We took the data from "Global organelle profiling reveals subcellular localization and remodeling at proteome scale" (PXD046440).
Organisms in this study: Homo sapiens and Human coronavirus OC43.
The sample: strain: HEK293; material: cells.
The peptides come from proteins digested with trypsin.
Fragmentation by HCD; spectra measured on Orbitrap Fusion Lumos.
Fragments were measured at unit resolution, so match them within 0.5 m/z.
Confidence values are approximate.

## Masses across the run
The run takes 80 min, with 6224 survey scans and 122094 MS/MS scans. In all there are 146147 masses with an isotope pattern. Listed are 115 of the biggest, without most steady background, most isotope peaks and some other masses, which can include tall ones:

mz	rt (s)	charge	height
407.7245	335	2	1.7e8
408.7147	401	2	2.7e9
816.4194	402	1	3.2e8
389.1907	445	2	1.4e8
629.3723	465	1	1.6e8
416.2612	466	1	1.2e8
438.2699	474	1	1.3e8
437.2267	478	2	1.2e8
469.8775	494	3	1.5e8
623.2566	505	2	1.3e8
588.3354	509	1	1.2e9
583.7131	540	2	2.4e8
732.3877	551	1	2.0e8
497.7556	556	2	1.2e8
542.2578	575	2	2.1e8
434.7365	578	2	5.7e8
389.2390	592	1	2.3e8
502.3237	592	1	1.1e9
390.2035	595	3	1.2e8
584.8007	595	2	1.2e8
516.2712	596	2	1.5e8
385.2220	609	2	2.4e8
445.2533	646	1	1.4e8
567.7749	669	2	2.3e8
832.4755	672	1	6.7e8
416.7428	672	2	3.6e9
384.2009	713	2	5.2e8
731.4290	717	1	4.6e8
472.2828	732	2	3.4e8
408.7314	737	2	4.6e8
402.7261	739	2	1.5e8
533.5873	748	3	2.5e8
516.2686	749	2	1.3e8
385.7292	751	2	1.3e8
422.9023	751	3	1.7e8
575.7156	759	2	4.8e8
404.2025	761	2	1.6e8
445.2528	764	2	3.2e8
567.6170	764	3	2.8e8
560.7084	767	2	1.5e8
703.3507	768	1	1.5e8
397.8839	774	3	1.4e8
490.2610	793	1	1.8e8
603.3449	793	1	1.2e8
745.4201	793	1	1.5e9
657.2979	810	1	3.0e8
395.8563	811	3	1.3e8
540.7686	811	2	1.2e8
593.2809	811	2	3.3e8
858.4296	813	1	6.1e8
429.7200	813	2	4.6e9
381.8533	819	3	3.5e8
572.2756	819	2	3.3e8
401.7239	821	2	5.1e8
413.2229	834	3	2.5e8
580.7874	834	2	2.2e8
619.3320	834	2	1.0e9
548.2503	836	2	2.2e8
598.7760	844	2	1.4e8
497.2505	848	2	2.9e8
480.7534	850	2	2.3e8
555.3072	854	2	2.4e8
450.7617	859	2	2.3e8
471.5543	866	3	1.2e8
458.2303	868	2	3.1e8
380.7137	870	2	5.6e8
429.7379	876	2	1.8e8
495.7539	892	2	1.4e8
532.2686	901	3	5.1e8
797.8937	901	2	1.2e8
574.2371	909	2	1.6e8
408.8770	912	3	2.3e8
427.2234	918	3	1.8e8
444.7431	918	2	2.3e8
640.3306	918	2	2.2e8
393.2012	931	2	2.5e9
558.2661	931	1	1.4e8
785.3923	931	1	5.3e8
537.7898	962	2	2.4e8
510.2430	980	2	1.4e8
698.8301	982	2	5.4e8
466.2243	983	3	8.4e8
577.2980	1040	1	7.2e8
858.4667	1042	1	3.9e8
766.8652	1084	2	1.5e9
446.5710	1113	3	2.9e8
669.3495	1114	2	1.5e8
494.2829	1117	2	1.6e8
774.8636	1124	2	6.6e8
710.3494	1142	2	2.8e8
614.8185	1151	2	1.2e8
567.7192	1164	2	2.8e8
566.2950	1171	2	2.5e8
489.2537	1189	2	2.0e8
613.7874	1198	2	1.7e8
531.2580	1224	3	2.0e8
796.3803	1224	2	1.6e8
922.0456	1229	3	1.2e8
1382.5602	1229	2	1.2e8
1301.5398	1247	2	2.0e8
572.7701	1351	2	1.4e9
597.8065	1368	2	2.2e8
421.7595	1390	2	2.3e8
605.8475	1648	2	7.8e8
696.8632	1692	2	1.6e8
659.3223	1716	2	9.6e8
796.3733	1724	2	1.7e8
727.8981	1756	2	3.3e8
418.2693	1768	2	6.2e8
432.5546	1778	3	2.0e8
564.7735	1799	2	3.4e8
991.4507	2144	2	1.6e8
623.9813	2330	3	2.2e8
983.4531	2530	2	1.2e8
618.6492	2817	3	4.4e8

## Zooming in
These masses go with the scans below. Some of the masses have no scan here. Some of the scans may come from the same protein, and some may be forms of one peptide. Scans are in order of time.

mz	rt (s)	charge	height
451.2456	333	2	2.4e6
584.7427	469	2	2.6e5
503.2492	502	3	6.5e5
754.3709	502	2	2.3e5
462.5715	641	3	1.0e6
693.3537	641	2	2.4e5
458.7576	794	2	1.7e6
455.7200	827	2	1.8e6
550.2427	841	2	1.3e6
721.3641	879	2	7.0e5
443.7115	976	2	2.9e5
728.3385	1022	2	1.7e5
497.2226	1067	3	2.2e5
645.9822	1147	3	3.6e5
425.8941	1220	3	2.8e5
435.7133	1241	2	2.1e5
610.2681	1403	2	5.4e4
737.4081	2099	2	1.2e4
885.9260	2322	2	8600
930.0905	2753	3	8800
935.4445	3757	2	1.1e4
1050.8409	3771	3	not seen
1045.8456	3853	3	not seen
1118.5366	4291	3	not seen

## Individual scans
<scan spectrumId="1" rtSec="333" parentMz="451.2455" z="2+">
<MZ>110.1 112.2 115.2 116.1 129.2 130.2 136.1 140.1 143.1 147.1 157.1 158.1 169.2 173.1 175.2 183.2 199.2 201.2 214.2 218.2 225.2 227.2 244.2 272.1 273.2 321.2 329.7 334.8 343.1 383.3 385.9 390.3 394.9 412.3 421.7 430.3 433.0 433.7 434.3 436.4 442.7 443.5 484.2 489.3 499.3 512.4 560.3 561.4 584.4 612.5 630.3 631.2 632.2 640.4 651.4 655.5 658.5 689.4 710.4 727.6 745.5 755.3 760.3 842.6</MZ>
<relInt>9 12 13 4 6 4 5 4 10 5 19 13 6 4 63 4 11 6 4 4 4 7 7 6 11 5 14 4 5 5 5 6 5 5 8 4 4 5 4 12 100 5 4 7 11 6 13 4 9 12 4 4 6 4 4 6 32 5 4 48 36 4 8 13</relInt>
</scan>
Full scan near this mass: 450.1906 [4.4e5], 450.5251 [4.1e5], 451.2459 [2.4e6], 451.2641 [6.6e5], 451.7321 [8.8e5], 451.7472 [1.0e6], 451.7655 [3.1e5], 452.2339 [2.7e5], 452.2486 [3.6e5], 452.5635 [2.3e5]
Peak assignments:
  129.2 a1+
  157.1 y1-H2O+
  175.2 y1+
  227.2 b2-NH3+
  244.2 b2+
  273.2 y2-NH3+
  329.7 y6++
  412.3 b4+
  442.7 precursor-H2O++
  499.3 b5+
  612.5 b6+
  640.4 y6-H2O+
  658.5 y6+
  710.4 b7-NH3+
  727.6 b7+
  745.5 y7+
First choice: RSPASIDR (prob. 0.99)
From: Signal-induced proliferation-associated 1-like protein 1 (SIPA1L1, O43166)

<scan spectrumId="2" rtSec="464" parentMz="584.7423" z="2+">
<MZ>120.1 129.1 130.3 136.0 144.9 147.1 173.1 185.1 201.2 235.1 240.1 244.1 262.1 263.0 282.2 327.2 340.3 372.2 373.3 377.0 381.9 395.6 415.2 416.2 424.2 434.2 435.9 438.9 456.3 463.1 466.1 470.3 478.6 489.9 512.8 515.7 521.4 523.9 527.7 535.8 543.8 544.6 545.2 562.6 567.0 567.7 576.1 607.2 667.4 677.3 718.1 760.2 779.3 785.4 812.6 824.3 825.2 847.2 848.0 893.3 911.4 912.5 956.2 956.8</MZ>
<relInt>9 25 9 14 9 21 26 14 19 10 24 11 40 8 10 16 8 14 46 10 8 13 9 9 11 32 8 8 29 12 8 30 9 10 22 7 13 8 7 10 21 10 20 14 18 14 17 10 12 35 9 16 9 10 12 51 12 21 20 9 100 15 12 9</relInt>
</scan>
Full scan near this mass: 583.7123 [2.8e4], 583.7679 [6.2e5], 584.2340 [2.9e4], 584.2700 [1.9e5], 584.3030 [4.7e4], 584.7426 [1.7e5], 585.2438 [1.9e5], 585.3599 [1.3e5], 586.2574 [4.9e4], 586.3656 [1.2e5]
Peak assignments:
  129.1 y1-H2O+
  147.1 y1+
  240.1 b3-H2O+
  244.1 y2-H2O+
  262.1 y2+
  327.2 b4-H2O+
  416.2 y4-H2O+
  434.2 y4+
  456.3 y8++
  512.8 y9++
  545.2 y5-NH3+
  607.2 b6+
  677.3 y6+
  824.3 y7+
  825.2 y7+ isotope
  893.3 y8-H2O+
  911.4 y8+
  912.5 y8+ isotope
First choice: GSLSM[Oxidation]DQGDDK (prob. 0.99)
From: Signal-induced proliferation-associated 1-like protein 1 (SIPA1L1, O43166)

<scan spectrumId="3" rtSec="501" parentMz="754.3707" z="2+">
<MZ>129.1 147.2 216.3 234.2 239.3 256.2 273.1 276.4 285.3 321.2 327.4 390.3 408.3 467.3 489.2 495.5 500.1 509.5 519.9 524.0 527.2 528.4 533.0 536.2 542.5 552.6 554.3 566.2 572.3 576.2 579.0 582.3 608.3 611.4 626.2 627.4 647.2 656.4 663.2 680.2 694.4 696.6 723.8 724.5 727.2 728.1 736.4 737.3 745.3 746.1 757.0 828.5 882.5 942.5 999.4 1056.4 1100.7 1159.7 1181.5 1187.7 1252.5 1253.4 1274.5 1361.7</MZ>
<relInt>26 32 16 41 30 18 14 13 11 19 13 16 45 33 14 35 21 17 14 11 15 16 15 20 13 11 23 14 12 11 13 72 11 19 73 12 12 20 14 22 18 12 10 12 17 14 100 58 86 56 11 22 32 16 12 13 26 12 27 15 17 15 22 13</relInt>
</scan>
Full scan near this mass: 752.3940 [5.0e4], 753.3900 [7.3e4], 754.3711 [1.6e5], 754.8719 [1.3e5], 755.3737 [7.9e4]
Peak assignments:
  129.1 y1-H2O+
  147.2 y1+
  234.2 y2+
  239.3 b2-NH3+
  256.2 b2+
  321.2 y3+
  327.4 b3+
  390.3 y4-H2O+
  408.3 y4+
  509.5 y5+
  566.2 y6+
  582.3 y12-H2O++
  608.3 b6-H2O+
  626.2 b6+
  627.4 b6+ isotope
  680.2 y7+
  727.2 b7+
  745.3 precursor-H2O++
  828.5 b8+
  882.5 y9+
  942.5 b9+
  999.4 b10+
  1100.7 b11+
  1181.5 y12+
  1187.7 b12+
  1252.5 y13+
  1253.4 y13+ isotope
  1274.5 b13+
  1361.7 b14+
First choice: VRAPSDTTNGTSSSK (prob. 0.99)
From: MAP/microtubule affinity-regulating kinase 4 (MARK4, Q96L34)

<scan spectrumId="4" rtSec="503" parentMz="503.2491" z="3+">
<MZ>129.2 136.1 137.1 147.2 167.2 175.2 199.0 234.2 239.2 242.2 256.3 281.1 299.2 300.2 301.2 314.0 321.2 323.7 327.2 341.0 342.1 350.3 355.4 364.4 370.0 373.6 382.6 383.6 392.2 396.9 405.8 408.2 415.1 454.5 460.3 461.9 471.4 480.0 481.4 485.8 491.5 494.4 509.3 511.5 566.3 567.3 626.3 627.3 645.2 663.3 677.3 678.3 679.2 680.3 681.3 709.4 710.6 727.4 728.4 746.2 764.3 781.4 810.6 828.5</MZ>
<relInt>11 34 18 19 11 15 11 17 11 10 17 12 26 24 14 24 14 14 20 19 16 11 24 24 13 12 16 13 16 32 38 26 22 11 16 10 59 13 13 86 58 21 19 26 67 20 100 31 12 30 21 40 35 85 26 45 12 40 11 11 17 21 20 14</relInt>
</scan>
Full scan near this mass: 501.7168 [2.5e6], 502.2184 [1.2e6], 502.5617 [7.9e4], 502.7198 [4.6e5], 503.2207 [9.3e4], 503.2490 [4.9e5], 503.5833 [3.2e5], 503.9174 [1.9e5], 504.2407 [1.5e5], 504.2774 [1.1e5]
Same neutral mass as scan 3, in a different charge state and at about the same time. Shared peaks include scan 3's b8+, y1+, y2+, y3+, y4+, y5+, y6+ and y7+.
Peak assignments:
  147.2 y1+
  234.2 y2+
  256.3 b5++ or b2+
  299.2 a3+
  321.2 y3+
  327.2 b3+
  355.4 b7-H2O++
  364.4 b7++
  405.8 b8-H2O++
  408.2 y4+
  491.5 b10-H2O++
  509.3 y5+
  566.3 y6+
  567.3 y6+ isotope
  626.3 b6+
  627.3 b6+ isotope
  680.3 y7+
  727.4 b7+
  728.4 b7+ isotope
  781.4 y8+
  828.5 b8+
First choice: VRAPSDTTNGTSSSK (prob. 0.99)
From: MAP/microtubule affinity-regulating kinase 4 (MARK4, Q96L34)

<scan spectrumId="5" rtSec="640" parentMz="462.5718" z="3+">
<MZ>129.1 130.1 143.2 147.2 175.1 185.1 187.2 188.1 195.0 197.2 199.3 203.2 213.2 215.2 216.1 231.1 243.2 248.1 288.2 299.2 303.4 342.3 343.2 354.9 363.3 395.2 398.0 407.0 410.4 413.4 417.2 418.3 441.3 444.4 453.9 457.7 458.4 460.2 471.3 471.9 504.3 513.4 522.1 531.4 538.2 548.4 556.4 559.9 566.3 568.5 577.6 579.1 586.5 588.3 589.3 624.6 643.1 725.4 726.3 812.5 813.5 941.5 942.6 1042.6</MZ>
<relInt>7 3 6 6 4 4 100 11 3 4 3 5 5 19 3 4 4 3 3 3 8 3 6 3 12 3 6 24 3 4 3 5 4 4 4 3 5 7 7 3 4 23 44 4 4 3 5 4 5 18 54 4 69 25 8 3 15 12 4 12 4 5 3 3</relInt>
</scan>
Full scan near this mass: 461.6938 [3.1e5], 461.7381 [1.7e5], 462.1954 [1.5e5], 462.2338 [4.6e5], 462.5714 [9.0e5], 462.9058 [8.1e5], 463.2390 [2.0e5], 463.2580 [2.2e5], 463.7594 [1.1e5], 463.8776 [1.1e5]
Peak assignments:
  129.1 y1-H2O+
  147.2 y1+
  187.2 a2+
  197.2 b2-H2O+
  215.2 b2+
  303.4 y2+
  363.3 y6++
  407.0 y7++
  418.3 y3+
  471.3 y8++
  513.4 y4-H2O+ or y9-NH3++
  522.1 y9++
  531.4 y4+
  556.4 b5-H2O+
  577.6 y10-H2O++
  586.5 y10++
  588.3 y5+
  589.3 y5+ isotope
  643.1 y11++
  725.4 y6+
  726.3 y6+ isotope
  812.5 y7+
  813.5 y7+ isotope
  941.5 y8+
  942.6 y8+ isotope
  1042.6 y9+
First choice: TLETESHGLDRK (prob. 0.99)
From: Signal-induced proliferation-associated 1-like protein 1 (SIPA1L1, O43166)

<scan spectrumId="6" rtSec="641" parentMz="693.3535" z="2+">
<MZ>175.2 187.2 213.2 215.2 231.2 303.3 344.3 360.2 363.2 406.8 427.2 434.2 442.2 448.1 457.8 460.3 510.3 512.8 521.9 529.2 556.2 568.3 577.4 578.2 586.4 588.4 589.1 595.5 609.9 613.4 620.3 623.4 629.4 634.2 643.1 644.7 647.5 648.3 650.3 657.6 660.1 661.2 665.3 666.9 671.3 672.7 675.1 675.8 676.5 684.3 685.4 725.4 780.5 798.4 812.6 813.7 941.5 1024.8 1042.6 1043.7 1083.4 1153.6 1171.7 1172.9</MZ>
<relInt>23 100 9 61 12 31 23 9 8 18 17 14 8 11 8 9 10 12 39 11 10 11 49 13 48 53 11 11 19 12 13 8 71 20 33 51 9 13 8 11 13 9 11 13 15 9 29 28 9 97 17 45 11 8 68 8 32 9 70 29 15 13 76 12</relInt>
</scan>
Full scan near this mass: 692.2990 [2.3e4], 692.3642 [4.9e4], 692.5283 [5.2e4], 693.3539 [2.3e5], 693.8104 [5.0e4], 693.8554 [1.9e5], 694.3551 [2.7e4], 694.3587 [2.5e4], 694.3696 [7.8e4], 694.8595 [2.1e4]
Same neutral mass as scan 5, in a different charge state and at about the same time. The peaks in common include scan 5's y6++, y7+, y7++, y8+, y9+, y9++, y10++ and y11++.
Peak assignments:
  187.2 a2+
  215.2 b2+
  303.3 y2+
  344.3 b3+
  363.2 y6++
  406.8 y7++
  427.2 b4-H2O+
  521.9 y9++
  586.4 y10++
  588.4 y5+
  643.1 y11++
  684.3 precursor-H2O++
  725.4 y6+
  798.4 b7+
  812.6 y7+
  813.7 y7+ isotope
  941.5 y8+
  1042.6 y9+
  1043.7 y9+ isotope
  1083.4 b10+
  1153.6 y10-H2O+
  1171.7 y10+
First choice: TLETESHGLDRK (prob. 0.99)
From: Signal-induced proliferation-associated 1-like protein 1 (SIPA1L1, O43166)

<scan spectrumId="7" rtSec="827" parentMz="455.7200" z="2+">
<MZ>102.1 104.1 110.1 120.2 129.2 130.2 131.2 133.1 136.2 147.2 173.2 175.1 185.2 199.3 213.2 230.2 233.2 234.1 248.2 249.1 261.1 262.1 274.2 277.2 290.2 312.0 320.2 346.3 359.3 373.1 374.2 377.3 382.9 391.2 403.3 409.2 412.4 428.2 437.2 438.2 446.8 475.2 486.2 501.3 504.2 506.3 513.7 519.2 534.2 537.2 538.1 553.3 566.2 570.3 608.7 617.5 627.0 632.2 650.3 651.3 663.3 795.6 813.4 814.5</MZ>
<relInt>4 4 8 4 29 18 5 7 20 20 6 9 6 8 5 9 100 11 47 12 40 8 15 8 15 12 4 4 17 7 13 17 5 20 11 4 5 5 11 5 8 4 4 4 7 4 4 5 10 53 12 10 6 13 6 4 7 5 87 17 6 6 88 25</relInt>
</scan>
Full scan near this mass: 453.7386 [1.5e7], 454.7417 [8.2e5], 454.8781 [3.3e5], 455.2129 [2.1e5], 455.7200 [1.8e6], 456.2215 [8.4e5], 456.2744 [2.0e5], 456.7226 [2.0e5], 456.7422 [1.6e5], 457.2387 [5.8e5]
Peak assignments:
  129.2 y1-H2O+
  136.2 Y immonium
  147.2 y1+
  230.2 y2-H2O+
  233.2 a2+
  248.2 y2+
  261.1 b2+
  346.3 a3+
  359.3 y3-H2O+
  374.2 b3+
  377.3 y3+
  446.8 precursor-H2O++
  506.3 a4+
  519.2 y4-H2O+
  534.2 b4+
  537.2 y4+
  538.1 y4+ isotope
  650.3 y5+
  651.3 y5+ isotope
  663.3 b5+
  813.4 y6+
  814.5 y6+ isotope
First choice: PYLC[Carbamidomethyl]ETK (prob. 0.99)
From: NF-X1-type zinc finger protein NFXL1 (NFXL1, Q6ZNB6)

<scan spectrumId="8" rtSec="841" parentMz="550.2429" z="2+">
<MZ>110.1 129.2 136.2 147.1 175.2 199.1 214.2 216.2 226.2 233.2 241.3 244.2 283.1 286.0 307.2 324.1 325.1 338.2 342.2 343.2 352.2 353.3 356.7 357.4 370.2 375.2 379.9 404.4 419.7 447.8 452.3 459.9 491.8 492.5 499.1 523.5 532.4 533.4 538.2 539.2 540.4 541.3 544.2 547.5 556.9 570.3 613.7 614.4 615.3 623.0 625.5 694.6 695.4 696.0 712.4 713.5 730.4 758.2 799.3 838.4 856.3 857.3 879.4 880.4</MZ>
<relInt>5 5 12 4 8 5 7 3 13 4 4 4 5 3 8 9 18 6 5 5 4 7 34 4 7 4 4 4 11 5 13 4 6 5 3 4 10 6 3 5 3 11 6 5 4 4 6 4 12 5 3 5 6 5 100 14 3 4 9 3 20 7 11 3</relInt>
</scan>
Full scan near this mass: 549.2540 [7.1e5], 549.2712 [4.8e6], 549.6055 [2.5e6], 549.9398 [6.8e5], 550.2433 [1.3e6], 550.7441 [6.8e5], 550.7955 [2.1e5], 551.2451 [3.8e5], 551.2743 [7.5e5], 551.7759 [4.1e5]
Peak assignments:
  136.2 Y immonium
  175.2 y1+
  216.2 a2+
  226.2 b2-H2O+
  244.2 b2+
  283.1 b3-H2O+
  338.2 y2+
  356.7 y5++
  370.2 b4-H2O+
  419.7 y7-H2O++
  452.3 y3+
  541.3 precursor-H2O++
  615.3 y4+
  695.4 y5-NH3+
  712.4 y5+
  713.5 y5+ isotope
  799.3 y6+
  838.4 y7-H2O+
  856.3 y7+
  857.3 y7+ isotope
First choice: ENGSPYNYR (prob. 0.99)
From: Signal-induced proliferation-associated 1-like protein 1 (SIPA1L1, O43166)

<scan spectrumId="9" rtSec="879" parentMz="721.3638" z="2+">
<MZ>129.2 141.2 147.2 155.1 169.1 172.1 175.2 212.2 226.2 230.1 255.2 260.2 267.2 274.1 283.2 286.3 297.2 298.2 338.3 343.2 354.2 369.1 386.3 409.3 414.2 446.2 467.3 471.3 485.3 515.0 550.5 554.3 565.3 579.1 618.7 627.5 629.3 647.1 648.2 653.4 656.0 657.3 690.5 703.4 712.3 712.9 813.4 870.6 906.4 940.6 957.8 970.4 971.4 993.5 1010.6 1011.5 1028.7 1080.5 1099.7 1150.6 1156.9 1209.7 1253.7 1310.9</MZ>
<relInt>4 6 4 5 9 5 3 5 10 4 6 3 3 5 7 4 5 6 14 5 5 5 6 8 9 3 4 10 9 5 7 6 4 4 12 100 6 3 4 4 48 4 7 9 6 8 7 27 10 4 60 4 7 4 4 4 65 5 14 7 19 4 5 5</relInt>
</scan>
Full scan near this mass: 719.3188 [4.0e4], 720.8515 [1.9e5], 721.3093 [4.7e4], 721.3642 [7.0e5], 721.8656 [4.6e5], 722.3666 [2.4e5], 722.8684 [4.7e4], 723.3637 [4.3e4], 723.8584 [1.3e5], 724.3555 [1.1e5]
Peak assignments:
  129.2 y1-H2O+
  147.2 y1+
  260.2 y2+
  286.3 b3+
  343.2 b4+
  386.3 a5+
  414.2 b5+
  467.3 b6-H2O+
  471.3 y4+
  485.3 b6+
  515.0 y10++
  550.5 y11++
  554.3 b7-H2O+
  579.1 y12++
  618.7 y13-H2O++
  627.5 y5+
  629.3 b8+
  656.0 y14++
  813.4 y7+
  870.6 y8+
  940.6 y9-NH3+
  957.8 y9+
  971.4 b11+
  1010.6 y10-H2O+
  1028.7 y10+
  1099.7 y11+
  1156.9 y12+
  1253.7 y13+
  1310.9 y14+
First choice: MGPGAASGGERPNLK (prob. 0.99)
From: Ras-related protein Rab-1B (RAB1B, Q9H0U4) (or a close relative)

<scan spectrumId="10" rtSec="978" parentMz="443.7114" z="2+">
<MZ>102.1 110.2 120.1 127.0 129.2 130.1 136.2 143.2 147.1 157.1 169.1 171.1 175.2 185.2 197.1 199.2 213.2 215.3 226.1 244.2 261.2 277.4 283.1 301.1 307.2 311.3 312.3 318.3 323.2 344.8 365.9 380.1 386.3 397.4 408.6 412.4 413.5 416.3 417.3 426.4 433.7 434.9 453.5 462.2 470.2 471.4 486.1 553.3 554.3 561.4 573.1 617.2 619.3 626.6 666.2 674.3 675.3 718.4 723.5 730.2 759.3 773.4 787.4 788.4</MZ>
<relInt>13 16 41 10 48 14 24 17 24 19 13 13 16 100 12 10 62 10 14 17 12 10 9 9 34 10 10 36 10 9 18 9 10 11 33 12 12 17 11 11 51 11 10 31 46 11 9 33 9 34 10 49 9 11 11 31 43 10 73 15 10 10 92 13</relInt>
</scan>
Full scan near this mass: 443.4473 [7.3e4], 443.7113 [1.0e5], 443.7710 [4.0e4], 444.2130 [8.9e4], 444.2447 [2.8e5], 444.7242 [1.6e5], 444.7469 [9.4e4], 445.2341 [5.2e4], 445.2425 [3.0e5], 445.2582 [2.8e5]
Peak assignments:
  129.2 a2+
  136.2 Y immonium
  147.1 y1+
  157.1 b2+
  307.2 y2+
  365.9 y5++
  470.2 y3+
  471.4 y3+ isotope
  617.2 y4+
  730.2 y5+
  787.4 y6+
  788.4 y6+ isotope
First choice: VGIM[Oxidation]YC[Carbamidomethyl]K (prob. 0.99)
From: Signal-induced proliferation-associated 1-like protein 1 (SIPA1L1, O43166)

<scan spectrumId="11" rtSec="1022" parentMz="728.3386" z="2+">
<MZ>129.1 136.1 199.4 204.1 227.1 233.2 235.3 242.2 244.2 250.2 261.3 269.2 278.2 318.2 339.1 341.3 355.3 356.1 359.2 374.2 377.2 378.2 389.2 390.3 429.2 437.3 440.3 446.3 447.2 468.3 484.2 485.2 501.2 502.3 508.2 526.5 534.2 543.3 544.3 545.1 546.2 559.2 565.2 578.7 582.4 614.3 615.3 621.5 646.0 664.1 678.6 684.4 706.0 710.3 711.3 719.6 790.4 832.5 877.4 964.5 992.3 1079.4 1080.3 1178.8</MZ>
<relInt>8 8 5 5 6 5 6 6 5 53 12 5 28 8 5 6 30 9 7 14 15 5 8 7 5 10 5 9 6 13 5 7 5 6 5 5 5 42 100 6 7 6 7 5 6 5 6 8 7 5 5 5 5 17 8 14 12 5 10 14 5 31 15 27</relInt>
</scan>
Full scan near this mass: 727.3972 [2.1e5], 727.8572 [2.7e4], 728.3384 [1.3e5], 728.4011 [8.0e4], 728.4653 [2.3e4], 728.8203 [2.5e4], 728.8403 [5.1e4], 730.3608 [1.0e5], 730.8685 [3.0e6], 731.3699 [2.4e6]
Peak assignments:
  129.1 y1-H2O+
  136.1 Y immonium
  204.1 y2+
  250.2 a2+
  261.3 b2-NH3+
  278.2 b2+
  318.2 y3+
  359.2 b3-H2O+
  377.2 b3+
  378.2 b3+ isotope
  429.2 y4-NH3+
  446.3 y4+
  559.2 y5+
  719.6 precursor-H2O++
  790.4 y8+
  877.4 y9+
  964.5 y10+
  1079.4 y11+
  1080.3 y11+ isotope
  1178.8 y12+
First choice: NYVDSSGSSLQNGK (prob. 0.99)
From: Lysine-specific demethylase 7A (KDM7A, Q6ZMT4)

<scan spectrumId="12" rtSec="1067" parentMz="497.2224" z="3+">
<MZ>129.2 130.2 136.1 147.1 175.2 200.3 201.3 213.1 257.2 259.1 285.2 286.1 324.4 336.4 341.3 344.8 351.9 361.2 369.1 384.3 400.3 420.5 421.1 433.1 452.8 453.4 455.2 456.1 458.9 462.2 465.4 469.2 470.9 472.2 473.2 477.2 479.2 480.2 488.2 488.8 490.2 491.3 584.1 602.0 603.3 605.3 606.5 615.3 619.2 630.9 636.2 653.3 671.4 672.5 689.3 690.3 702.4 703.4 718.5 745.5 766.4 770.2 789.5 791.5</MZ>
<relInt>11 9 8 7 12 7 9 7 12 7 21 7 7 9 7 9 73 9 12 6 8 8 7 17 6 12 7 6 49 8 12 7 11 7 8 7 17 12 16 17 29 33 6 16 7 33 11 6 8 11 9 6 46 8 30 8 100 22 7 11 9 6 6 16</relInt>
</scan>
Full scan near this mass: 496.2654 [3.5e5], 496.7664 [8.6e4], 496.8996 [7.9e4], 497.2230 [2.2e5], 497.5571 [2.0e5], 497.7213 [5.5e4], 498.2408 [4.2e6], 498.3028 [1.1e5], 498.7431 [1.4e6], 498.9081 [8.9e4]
Peak assignments:
  175.2 y1+
  257.2 a2+
  285.2 b2+
  336.4 b6-H2O++
  351.9 y6++
  361.2 y3+
  455.2 b4-H2O+
  472.2 y4-H2O+
  473.2 b4+
  490.2 y4+
  491.3 precursor-H2O+++
  605.3 y5+
  689.3 b6+
  690.3 b6+ isotope
  702.4 y6+
  703.4 y6+ isotope
First choice: HFSTESVPDEEGR (prob. 0.99)
From: Microtubule-associated serine/threonine-protein kinase 2 (MAST2, Q6P0Q8)

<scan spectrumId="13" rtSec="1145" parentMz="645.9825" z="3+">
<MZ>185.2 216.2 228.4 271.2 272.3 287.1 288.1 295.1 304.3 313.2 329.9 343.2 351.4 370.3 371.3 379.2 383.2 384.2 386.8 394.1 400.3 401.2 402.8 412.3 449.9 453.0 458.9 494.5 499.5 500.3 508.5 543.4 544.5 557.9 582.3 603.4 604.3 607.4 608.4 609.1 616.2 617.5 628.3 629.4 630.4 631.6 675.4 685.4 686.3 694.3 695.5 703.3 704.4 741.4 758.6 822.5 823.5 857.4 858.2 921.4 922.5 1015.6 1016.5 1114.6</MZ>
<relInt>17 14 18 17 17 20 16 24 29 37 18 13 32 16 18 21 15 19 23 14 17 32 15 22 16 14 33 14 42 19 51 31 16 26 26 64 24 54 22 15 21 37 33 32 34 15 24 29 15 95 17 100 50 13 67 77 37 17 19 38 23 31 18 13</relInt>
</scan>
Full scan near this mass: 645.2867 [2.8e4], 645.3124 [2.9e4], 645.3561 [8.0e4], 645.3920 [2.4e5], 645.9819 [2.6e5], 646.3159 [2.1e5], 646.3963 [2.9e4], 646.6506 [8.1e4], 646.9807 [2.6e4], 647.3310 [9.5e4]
Peak assignments:
  304.3 y5++
  379.2 b4+
  499.5 b10-H2O++
  508.5 b10++
  557.9 b11++
  607.4 y5+
  608.4 y5+ isotope
  617.5 y11++
  675.4 a7+
  685.4 b7-H2O+
  686.3 b7-H2O+ isotope
  694.3 y6+
  695.5 y6+ isotope
  703.3 b7+
  704.4 b7+ isotope
  822.5 y7+
  823.5 y7+ isotope
  921.4 y8+
  922.5 y8+ isotope
  1015.6 b10+
  1016.5 b10+ isotope
  1114.6 b11+
First choice: GPHSPQVPSQVQSPM[Oxidation]TSR (prob. 0.90)
From: Signal-induced proliferation-associated 1-like protein 1 (SIPA1L1, O43166)

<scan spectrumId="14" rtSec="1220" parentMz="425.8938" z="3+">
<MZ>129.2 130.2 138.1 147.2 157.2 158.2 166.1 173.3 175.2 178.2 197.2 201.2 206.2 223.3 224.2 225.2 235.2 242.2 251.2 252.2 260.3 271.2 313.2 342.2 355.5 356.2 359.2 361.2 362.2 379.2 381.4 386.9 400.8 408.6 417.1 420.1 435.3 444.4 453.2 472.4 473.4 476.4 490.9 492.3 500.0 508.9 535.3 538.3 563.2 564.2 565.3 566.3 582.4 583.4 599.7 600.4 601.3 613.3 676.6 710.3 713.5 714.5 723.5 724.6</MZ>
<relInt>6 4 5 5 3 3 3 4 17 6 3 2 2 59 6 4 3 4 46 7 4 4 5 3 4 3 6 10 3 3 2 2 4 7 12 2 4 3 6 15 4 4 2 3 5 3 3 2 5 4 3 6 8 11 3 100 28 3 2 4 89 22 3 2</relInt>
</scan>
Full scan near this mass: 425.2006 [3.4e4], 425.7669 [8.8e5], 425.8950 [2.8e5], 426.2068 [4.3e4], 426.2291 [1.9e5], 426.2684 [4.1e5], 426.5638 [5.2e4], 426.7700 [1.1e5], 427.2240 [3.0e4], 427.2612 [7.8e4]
Peak assignments:
  147.2 y1+
  260.3 y2+
  453.2 b4+
  476.4 y4+
  566.3 b5+
  613.3 y5+
  710.3 y6+
First choice: HSLDLPHSELK (prob. 0.90)
From: Microtubule-associated serine/threonine-protein kinase 2 (MAST2, Q6P0Q8)

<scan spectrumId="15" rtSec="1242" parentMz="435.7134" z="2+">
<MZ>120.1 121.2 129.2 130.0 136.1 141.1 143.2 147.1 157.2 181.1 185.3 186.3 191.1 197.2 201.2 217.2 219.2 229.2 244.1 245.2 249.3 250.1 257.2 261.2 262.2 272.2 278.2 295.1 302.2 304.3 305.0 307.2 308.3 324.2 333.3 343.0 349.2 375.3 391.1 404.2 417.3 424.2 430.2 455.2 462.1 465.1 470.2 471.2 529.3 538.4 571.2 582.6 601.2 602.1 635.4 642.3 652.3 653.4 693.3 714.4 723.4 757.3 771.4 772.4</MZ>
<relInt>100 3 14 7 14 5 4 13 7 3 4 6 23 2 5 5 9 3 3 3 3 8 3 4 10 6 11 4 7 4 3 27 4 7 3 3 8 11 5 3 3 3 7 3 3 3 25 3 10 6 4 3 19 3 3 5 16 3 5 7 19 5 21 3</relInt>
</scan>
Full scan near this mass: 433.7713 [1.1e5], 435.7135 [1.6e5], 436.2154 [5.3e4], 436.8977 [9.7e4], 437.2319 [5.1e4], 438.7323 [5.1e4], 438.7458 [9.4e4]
Compared with scan 10, the neutral mass is about 16.00 Da lighter. Recurring here: scan 10's b2+, y1+, y2+ and y3+. Shifted by that mass: that scan's y4+ to 601.2, y5+ to 714.4, y6+ to 771.4.
Peak assignments:
  129.2 a2+ or y1-H2O+
  136.1 Y immonium
  147.1 y1+
  157.2 b2+
  307.2 y2+
  470.2 y3+
  471.2 y3+ isotope
  601.2 y4+
  602.1 y4+ isotope
  714.4 y5+
  771.4 y6+
  772.4 y6+ isotope
First choice: VGIMYC[Carbamidomethyl]K (prob. 0.99)
From: Signal-induced proliferation-associated 1-like protein 1 (SIPA1L1, O43166)

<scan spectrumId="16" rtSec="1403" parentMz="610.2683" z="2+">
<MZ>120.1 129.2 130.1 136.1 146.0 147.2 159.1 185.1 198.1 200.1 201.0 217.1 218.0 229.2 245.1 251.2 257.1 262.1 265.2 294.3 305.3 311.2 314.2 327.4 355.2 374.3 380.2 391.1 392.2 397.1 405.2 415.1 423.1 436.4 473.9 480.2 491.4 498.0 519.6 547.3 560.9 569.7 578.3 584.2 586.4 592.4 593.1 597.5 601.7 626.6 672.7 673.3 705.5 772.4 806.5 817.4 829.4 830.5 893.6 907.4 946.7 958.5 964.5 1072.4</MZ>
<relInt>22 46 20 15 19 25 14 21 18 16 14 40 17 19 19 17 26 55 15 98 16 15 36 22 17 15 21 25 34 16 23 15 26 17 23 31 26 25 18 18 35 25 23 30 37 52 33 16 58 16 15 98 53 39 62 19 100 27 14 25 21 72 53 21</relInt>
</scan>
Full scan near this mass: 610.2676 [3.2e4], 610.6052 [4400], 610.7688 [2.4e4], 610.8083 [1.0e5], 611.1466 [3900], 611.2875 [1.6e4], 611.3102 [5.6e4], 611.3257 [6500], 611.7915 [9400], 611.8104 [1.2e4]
Peak assignments:
  129.2 y1-H2O+
  136.1 Y immonium
  147.2 y1+
  245.1 b2-NH3+
  262.1 b2+
  294.3 y2+
  374.3 b3-NH3+
  391.1 b3+
  405.2 y3-H2O+
  423.1 y3+
  480.2 y8++
  547.3 b5+
  586.4 y4+
  601.7 precursor-H2O++
  673.3 y5+
  772.4 y6+
  829.4 y7+
  830.5 y7+ isotope
  958.5 y8+
  1072.4 y9+
First choice: M[Oxidation]NEGVSYEFK (prob. 0.99)
From: Signal-induced proliferation-associated 1-like protein 1 (SIPA1L1, O43166)

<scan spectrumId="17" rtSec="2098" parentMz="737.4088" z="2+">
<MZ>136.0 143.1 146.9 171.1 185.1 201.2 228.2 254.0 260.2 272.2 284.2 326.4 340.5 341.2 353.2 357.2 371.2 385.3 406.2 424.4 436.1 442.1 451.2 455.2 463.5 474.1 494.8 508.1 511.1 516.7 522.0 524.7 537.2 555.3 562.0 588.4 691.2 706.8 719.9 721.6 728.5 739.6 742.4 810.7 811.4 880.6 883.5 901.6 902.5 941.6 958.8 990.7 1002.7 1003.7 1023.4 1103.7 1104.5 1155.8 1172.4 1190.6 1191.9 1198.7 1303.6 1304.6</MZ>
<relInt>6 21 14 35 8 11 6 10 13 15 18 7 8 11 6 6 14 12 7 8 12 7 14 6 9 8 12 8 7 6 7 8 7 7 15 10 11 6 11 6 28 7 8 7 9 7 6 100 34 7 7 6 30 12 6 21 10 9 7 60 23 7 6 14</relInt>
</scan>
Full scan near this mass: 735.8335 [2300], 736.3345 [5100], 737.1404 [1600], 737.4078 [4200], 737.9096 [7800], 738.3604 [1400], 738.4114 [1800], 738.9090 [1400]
Peak assignments:
  143.1 a2+
  146.9 y1+
  171.1 b2+
  260.2 y2+
  284.2 b3+
  353.2 b4-H2O+
  371.2 b4+
  451.2 y8++
  455.2 b5-NH3+
  555.3 b6-H2O+
  691.2 y6+
  728.5 precursor-H2O++
  883.5 y8-H2O+
  901.6 y8+
  902.5 y8+ isotope
  1002.7 y9+
  1003.7 y9+ isotope
  1103.7 y10+
  1190.6 y11+
  1303.6 y12+
First choice: VAISTTPLENTSIK (prob. 0.99)
From: Microtubule-associated serine/threonine-protein kinase 2 (MAST2, Q6P0Q8)

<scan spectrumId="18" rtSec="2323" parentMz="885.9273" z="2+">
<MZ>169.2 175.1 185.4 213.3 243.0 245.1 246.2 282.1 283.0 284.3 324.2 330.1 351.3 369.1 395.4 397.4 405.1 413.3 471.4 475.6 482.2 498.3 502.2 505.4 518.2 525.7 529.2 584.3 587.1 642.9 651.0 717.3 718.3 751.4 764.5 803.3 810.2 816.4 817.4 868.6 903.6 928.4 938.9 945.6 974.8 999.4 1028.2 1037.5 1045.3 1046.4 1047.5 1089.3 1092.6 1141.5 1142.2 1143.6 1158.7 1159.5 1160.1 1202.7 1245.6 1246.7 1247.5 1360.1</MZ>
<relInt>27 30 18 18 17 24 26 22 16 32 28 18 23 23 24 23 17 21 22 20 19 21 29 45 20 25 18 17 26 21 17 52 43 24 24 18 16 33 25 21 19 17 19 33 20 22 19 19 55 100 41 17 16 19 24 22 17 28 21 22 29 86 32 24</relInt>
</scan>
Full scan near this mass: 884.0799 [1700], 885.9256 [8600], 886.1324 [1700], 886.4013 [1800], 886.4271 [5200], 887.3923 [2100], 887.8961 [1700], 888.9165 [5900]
Peak assignments:
  175.1 y1+
  245.1 b2+
  324.2 b3-H2O+
  413.3 b4+
  498.3 a5+
  505.4 y5+
  717.3 y7+
  816.4 y8+
  1037.5 b10-NH3+
  1045.3 y10+
  1141.5 y11-NH3+
  1158.7 y11+
  1245.6 y12+
First choice: EDPALSITQVPDASGDR (prob. 0.99)
From: Microtubule-associated serine/threonine-protein kinase 2 (MAST2, Q6P0Q8)

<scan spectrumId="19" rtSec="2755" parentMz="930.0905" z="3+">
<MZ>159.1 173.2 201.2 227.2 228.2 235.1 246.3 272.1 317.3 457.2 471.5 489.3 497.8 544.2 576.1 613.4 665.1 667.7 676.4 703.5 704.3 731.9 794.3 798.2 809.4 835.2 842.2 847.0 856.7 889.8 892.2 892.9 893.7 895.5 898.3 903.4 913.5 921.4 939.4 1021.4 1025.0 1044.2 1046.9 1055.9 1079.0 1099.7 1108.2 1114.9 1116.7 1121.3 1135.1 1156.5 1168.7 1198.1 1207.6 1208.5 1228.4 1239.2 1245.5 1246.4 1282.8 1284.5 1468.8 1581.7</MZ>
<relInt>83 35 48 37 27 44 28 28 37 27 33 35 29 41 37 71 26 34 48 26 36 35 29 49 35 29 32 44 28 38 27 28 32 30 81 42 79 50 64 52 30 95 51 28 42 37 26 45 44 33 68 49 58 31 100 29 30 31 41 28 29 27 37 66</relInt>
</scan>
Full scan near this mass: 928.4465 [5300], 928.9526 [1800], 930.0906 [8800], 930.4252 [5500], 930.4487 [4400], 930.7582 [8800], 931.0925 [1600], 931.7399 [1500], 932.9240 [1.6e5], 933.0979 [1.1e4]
Peak assignments:
  159.1 W immonium
  246.3 y2+
  317.3 y3+
  457.2 b8++
  613.4 b11++
  676.4 y6+
  889.8 y15++
  892.2 y8+
  913.5 b8+
  1021.4 y9+
  1207.6 y10+
  1208.5 y10+ isotope
  1581.7 b14+
First choice: LAHPSYEDPSQGWLWESEC[Carbamidomethyl]AQAVK (prob. 0.99)
From: Microtubule-associated serine/threonine-protein kinase 2 (MAST2, Q6P0Q8)

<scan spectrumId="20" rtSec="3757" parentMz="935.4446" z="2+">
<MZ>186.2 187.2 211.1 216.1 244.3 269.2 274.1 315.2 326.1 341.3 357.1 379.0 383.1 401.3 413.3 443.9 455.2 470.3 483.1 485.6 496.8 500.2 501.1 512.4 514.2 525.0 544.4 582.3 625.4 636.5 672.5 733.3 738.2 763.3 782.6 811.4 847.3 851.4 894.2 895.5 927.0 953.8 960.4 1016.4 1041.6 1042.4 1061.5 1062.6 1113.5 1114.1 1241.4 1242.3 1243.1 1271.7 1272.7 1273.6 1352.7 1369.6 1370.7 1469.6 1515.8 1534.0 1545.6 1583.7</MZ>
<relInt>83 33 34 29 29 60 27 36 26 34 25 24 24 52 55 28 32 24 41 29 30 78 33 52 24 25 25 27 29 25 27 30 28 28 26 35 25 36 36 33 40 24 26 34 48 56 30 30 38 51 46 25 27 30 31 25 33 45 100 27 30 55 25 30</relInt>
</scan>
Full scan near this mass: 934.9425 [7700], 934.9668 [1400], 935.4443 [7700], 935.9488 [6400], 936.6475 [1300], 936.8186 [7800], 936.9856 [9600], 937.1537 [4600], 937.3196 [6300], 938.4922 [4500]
Peak assignments:
  186.2 b2+
  269.2 b3-H2O+
  383.1 b4-H2O+
  401.3 b4+
  500.2 b5+
  501.1 b5+ isotope
  514.2 y5-NH3+
  763.3 y7+
  894.2 y8+
  1041.6 y9+
  1369.6 y12+
First choice: NATNVEQAFMTMAAEIK picked at isotope +1 (prob. 0.65); NATNVEQ[Deamidated]AFMTMAAEIK (prob. 0.10)
From: Ras-related protein Rab-1B (RAB1B, Q9H0U4) (or a close relative), if the peptide is right

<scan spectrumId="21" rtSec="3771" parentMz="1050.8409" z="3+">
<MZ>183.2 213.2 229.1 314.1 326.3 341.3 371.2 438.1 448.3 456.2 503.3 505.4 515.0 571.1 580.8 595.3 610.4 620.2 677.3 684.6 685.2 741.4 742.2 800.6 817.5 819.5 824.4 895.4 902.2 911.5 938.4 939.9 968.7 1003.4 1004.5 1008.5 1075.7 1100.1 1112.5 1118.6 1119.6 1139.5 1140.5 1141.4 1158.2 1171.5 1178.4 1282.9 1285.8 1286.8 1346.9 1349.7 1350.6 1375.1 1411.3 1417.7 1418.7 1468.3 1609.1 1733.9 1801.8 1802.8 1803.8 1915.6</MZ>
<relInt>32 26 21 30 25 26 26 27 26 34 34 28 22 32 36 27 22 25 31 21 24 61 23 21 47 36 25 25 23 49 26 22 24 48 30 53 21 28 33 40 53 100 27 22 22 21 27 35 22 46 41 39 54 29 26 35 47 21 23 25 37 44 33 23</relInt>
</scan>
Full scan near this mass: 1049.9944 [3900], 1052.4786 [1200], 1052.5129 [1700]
Peak assignments:
  314.1 b5++
  371.2 b6++
  448.3 b8++
  503.3 y5+
  741.4 b6+
  742.2 b6+ isotope
  817.5 y8+
  895.4 b8+
  1003.4 y9+
  1004.5 y9+ isotope
  1008.5 b9+
  1118.6 y10+
  1139.5 b10+
  1140.5 b10+ isotope
  1349.7 b12+
  1417.7 y13+
  1418.7 a13+
  1733.9 b16+
  1801.8 y17+
  1802.8 y17+ isotope
First choice: RQPM[Oxidation]PDPGLMPLPDTAADLDWSNLVDAAK (prob. 0.90)
From: Signal-induced proliferation-associated 1-like protein 1 (SIPA1L1, O43166)

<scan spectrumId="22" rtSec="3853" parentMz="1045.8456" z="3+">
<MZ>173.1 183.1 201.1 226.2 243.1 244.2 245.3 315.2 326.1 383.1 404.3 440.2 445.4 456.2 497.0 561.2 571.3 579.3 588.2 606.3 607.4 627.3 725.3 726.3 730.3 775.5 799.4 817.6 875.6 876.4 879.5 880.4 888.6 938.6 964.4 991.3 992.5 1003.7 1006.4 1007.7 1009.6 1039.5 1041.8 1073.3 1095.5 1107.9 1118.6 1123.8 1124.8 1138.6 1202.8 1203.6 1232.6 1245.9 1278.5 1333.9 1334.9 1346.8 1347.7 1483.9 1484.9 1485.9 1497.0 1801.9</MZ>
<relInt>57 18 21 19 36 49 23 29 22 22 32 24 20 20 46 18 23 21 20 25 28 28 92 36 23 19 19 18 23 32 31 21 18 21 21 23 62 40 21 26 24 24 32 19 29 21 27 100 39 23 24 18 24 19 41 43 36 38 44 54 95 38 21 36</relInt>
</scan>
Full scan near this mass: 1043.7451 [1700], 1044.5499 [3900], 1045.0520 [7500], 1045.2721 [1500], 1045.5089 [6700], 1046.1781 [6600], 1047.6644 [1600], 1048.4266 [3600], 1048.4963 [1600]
Peak assignments:
  404.3 y4+
  440.2 b8++
  497.0 b9++
  725.3 b6+
  726.3 b6+ isotope
  817.6 y8+
  879.5 b8+
  880.4 b8+ isotope
  992.5 b9+
  1003.7 y9+
  1006.4 y19++
  1118.6 y10+
  1123.8 b10+
  1124.8 b10+ isotope
  1333.9 b12+
  1334.9 b12+ isotope
  1346.8 y12+
  1801.9 y17+
First choice: RQPMPDPGLMPLPDTAADLDWSNLVDAAK picked at isotope +1 (prob. 0.90)
From: Signal-induced proliferation-associated 1-like protein 1 (SIPA1L1, O43166)

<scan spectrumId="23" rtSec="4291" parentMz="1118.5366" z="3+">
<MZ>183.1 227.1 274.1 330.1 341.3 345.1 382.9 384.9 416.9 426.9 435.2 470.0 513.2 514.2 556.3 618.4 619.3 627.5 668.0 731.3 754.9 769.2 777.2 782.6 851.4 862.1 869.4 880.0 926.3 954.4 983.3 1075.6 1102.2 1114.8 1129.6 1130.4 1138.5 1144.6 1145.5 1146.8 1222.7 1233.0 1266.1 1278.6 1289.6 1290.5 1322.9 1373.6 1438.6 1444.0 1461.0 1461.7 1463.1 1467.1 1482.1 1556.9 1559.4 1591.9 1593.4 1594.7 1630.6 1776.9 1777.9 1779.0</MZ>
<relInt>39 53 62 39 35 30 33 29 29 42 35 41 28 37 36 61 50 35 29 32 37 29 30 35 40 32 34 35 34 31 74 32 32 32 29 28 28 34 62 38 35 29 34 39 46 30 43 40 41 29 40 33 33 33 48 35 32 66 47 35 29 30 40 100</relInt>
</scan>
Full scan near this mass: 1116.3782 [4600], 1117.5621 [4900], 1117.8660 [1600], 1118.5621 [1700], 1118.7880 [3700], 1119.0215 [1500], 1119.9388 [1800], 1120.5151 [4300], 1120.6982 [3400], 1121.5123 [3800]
Peak assignments: none made
First choice: no confident match

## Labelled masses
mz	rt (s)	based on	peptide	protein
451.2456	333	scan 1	RSPASIDR	SIPA1L1
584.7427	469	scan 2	GSLSM[Oxidation]DQGDDK	SIPA1L1
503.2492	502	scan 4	VRAPSDTTNGTSSSK	MARK4
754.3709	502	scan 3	VRAPSDTTNGTSSSK	MARK4
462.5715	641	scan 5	TLETESHGLDRK	SIPA1L1
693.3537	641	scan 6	TLETESHGLDRK	SIPA1L1
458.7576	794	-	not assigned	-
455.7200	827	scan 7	PYLC[Carbamidomethyl]ETK	NFXL1
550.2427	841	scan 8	ENGSPYNYR	SIPA1L1
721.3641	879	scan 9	MGPGAASGGERPNLK	RAB1B (or a close relative)
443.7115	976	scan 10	VGIM[Oxidation]YC[Carbamidomethyl]K	SIPA1L1
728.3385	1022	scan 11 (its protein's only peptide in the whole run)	NYVDSSGSSLQNGK	KDM7A (rests on one peptide)
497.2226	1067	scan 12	HFSTESVPDEEGR	MAST2
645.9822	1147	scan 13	GPHSPQVPSQVQSPM[Oxidation]TSR	SIPA1L1
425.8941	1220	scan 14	HSLDLPHSELK	MAST2
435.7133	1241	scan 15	VGIMYC[Carbamidomethyl]K	SIPA1L1
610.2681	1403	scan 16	M[Oxidation]NEGVSYEFK	SIPA1L1
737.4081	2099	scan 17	VAISTTPLENTSIK	MAST2
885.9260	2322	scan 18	EDPALSITQVPDASGDR	MAST2
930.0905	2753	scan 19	LAHPSYEDPSQGWLWESEC[Carbamidomethyl]AQAVK	MAST2
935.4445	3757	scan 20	NATNVEQAFMTMAAEIK picked at isotope +1 (uncertain)	RAB1B (or a close relative), if the peptide is right
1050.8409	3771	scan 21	RQPM[Oxidation]PDPGLMPLPDTAADLDWSNLVDAAK	SIPA1L1
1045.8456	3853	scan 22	RQPMPDPGLMPLPDTAADLDWSNLVDAAK picked at isotope +1	SIPA1L1
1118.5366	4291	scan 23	not assigned	-

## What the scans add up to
- Scans 1, 2, 5, 6, 8, 10, 13, 15, 16, 21 and 22: 8 peptides of Signal-induced proliferation-associated 1-like protein 1 (SIPA1L1, O43166). These scans cover residues 396-406, 528-536, 613-619, 1050-1059, 1075-1092, 1180-1187, 1376-1387 and 1659-1687 of its 1804 residues.
- Scans 12, 14, 17, 18 and 19: 5 peptides of Microtubule-associated serine/threonine-protein kinase 2 (MAST2, Q6P0Q8). These scans cover residues 276-288, 1184-1197, 1428-1438 and 1713-1753 of its 1798 residues.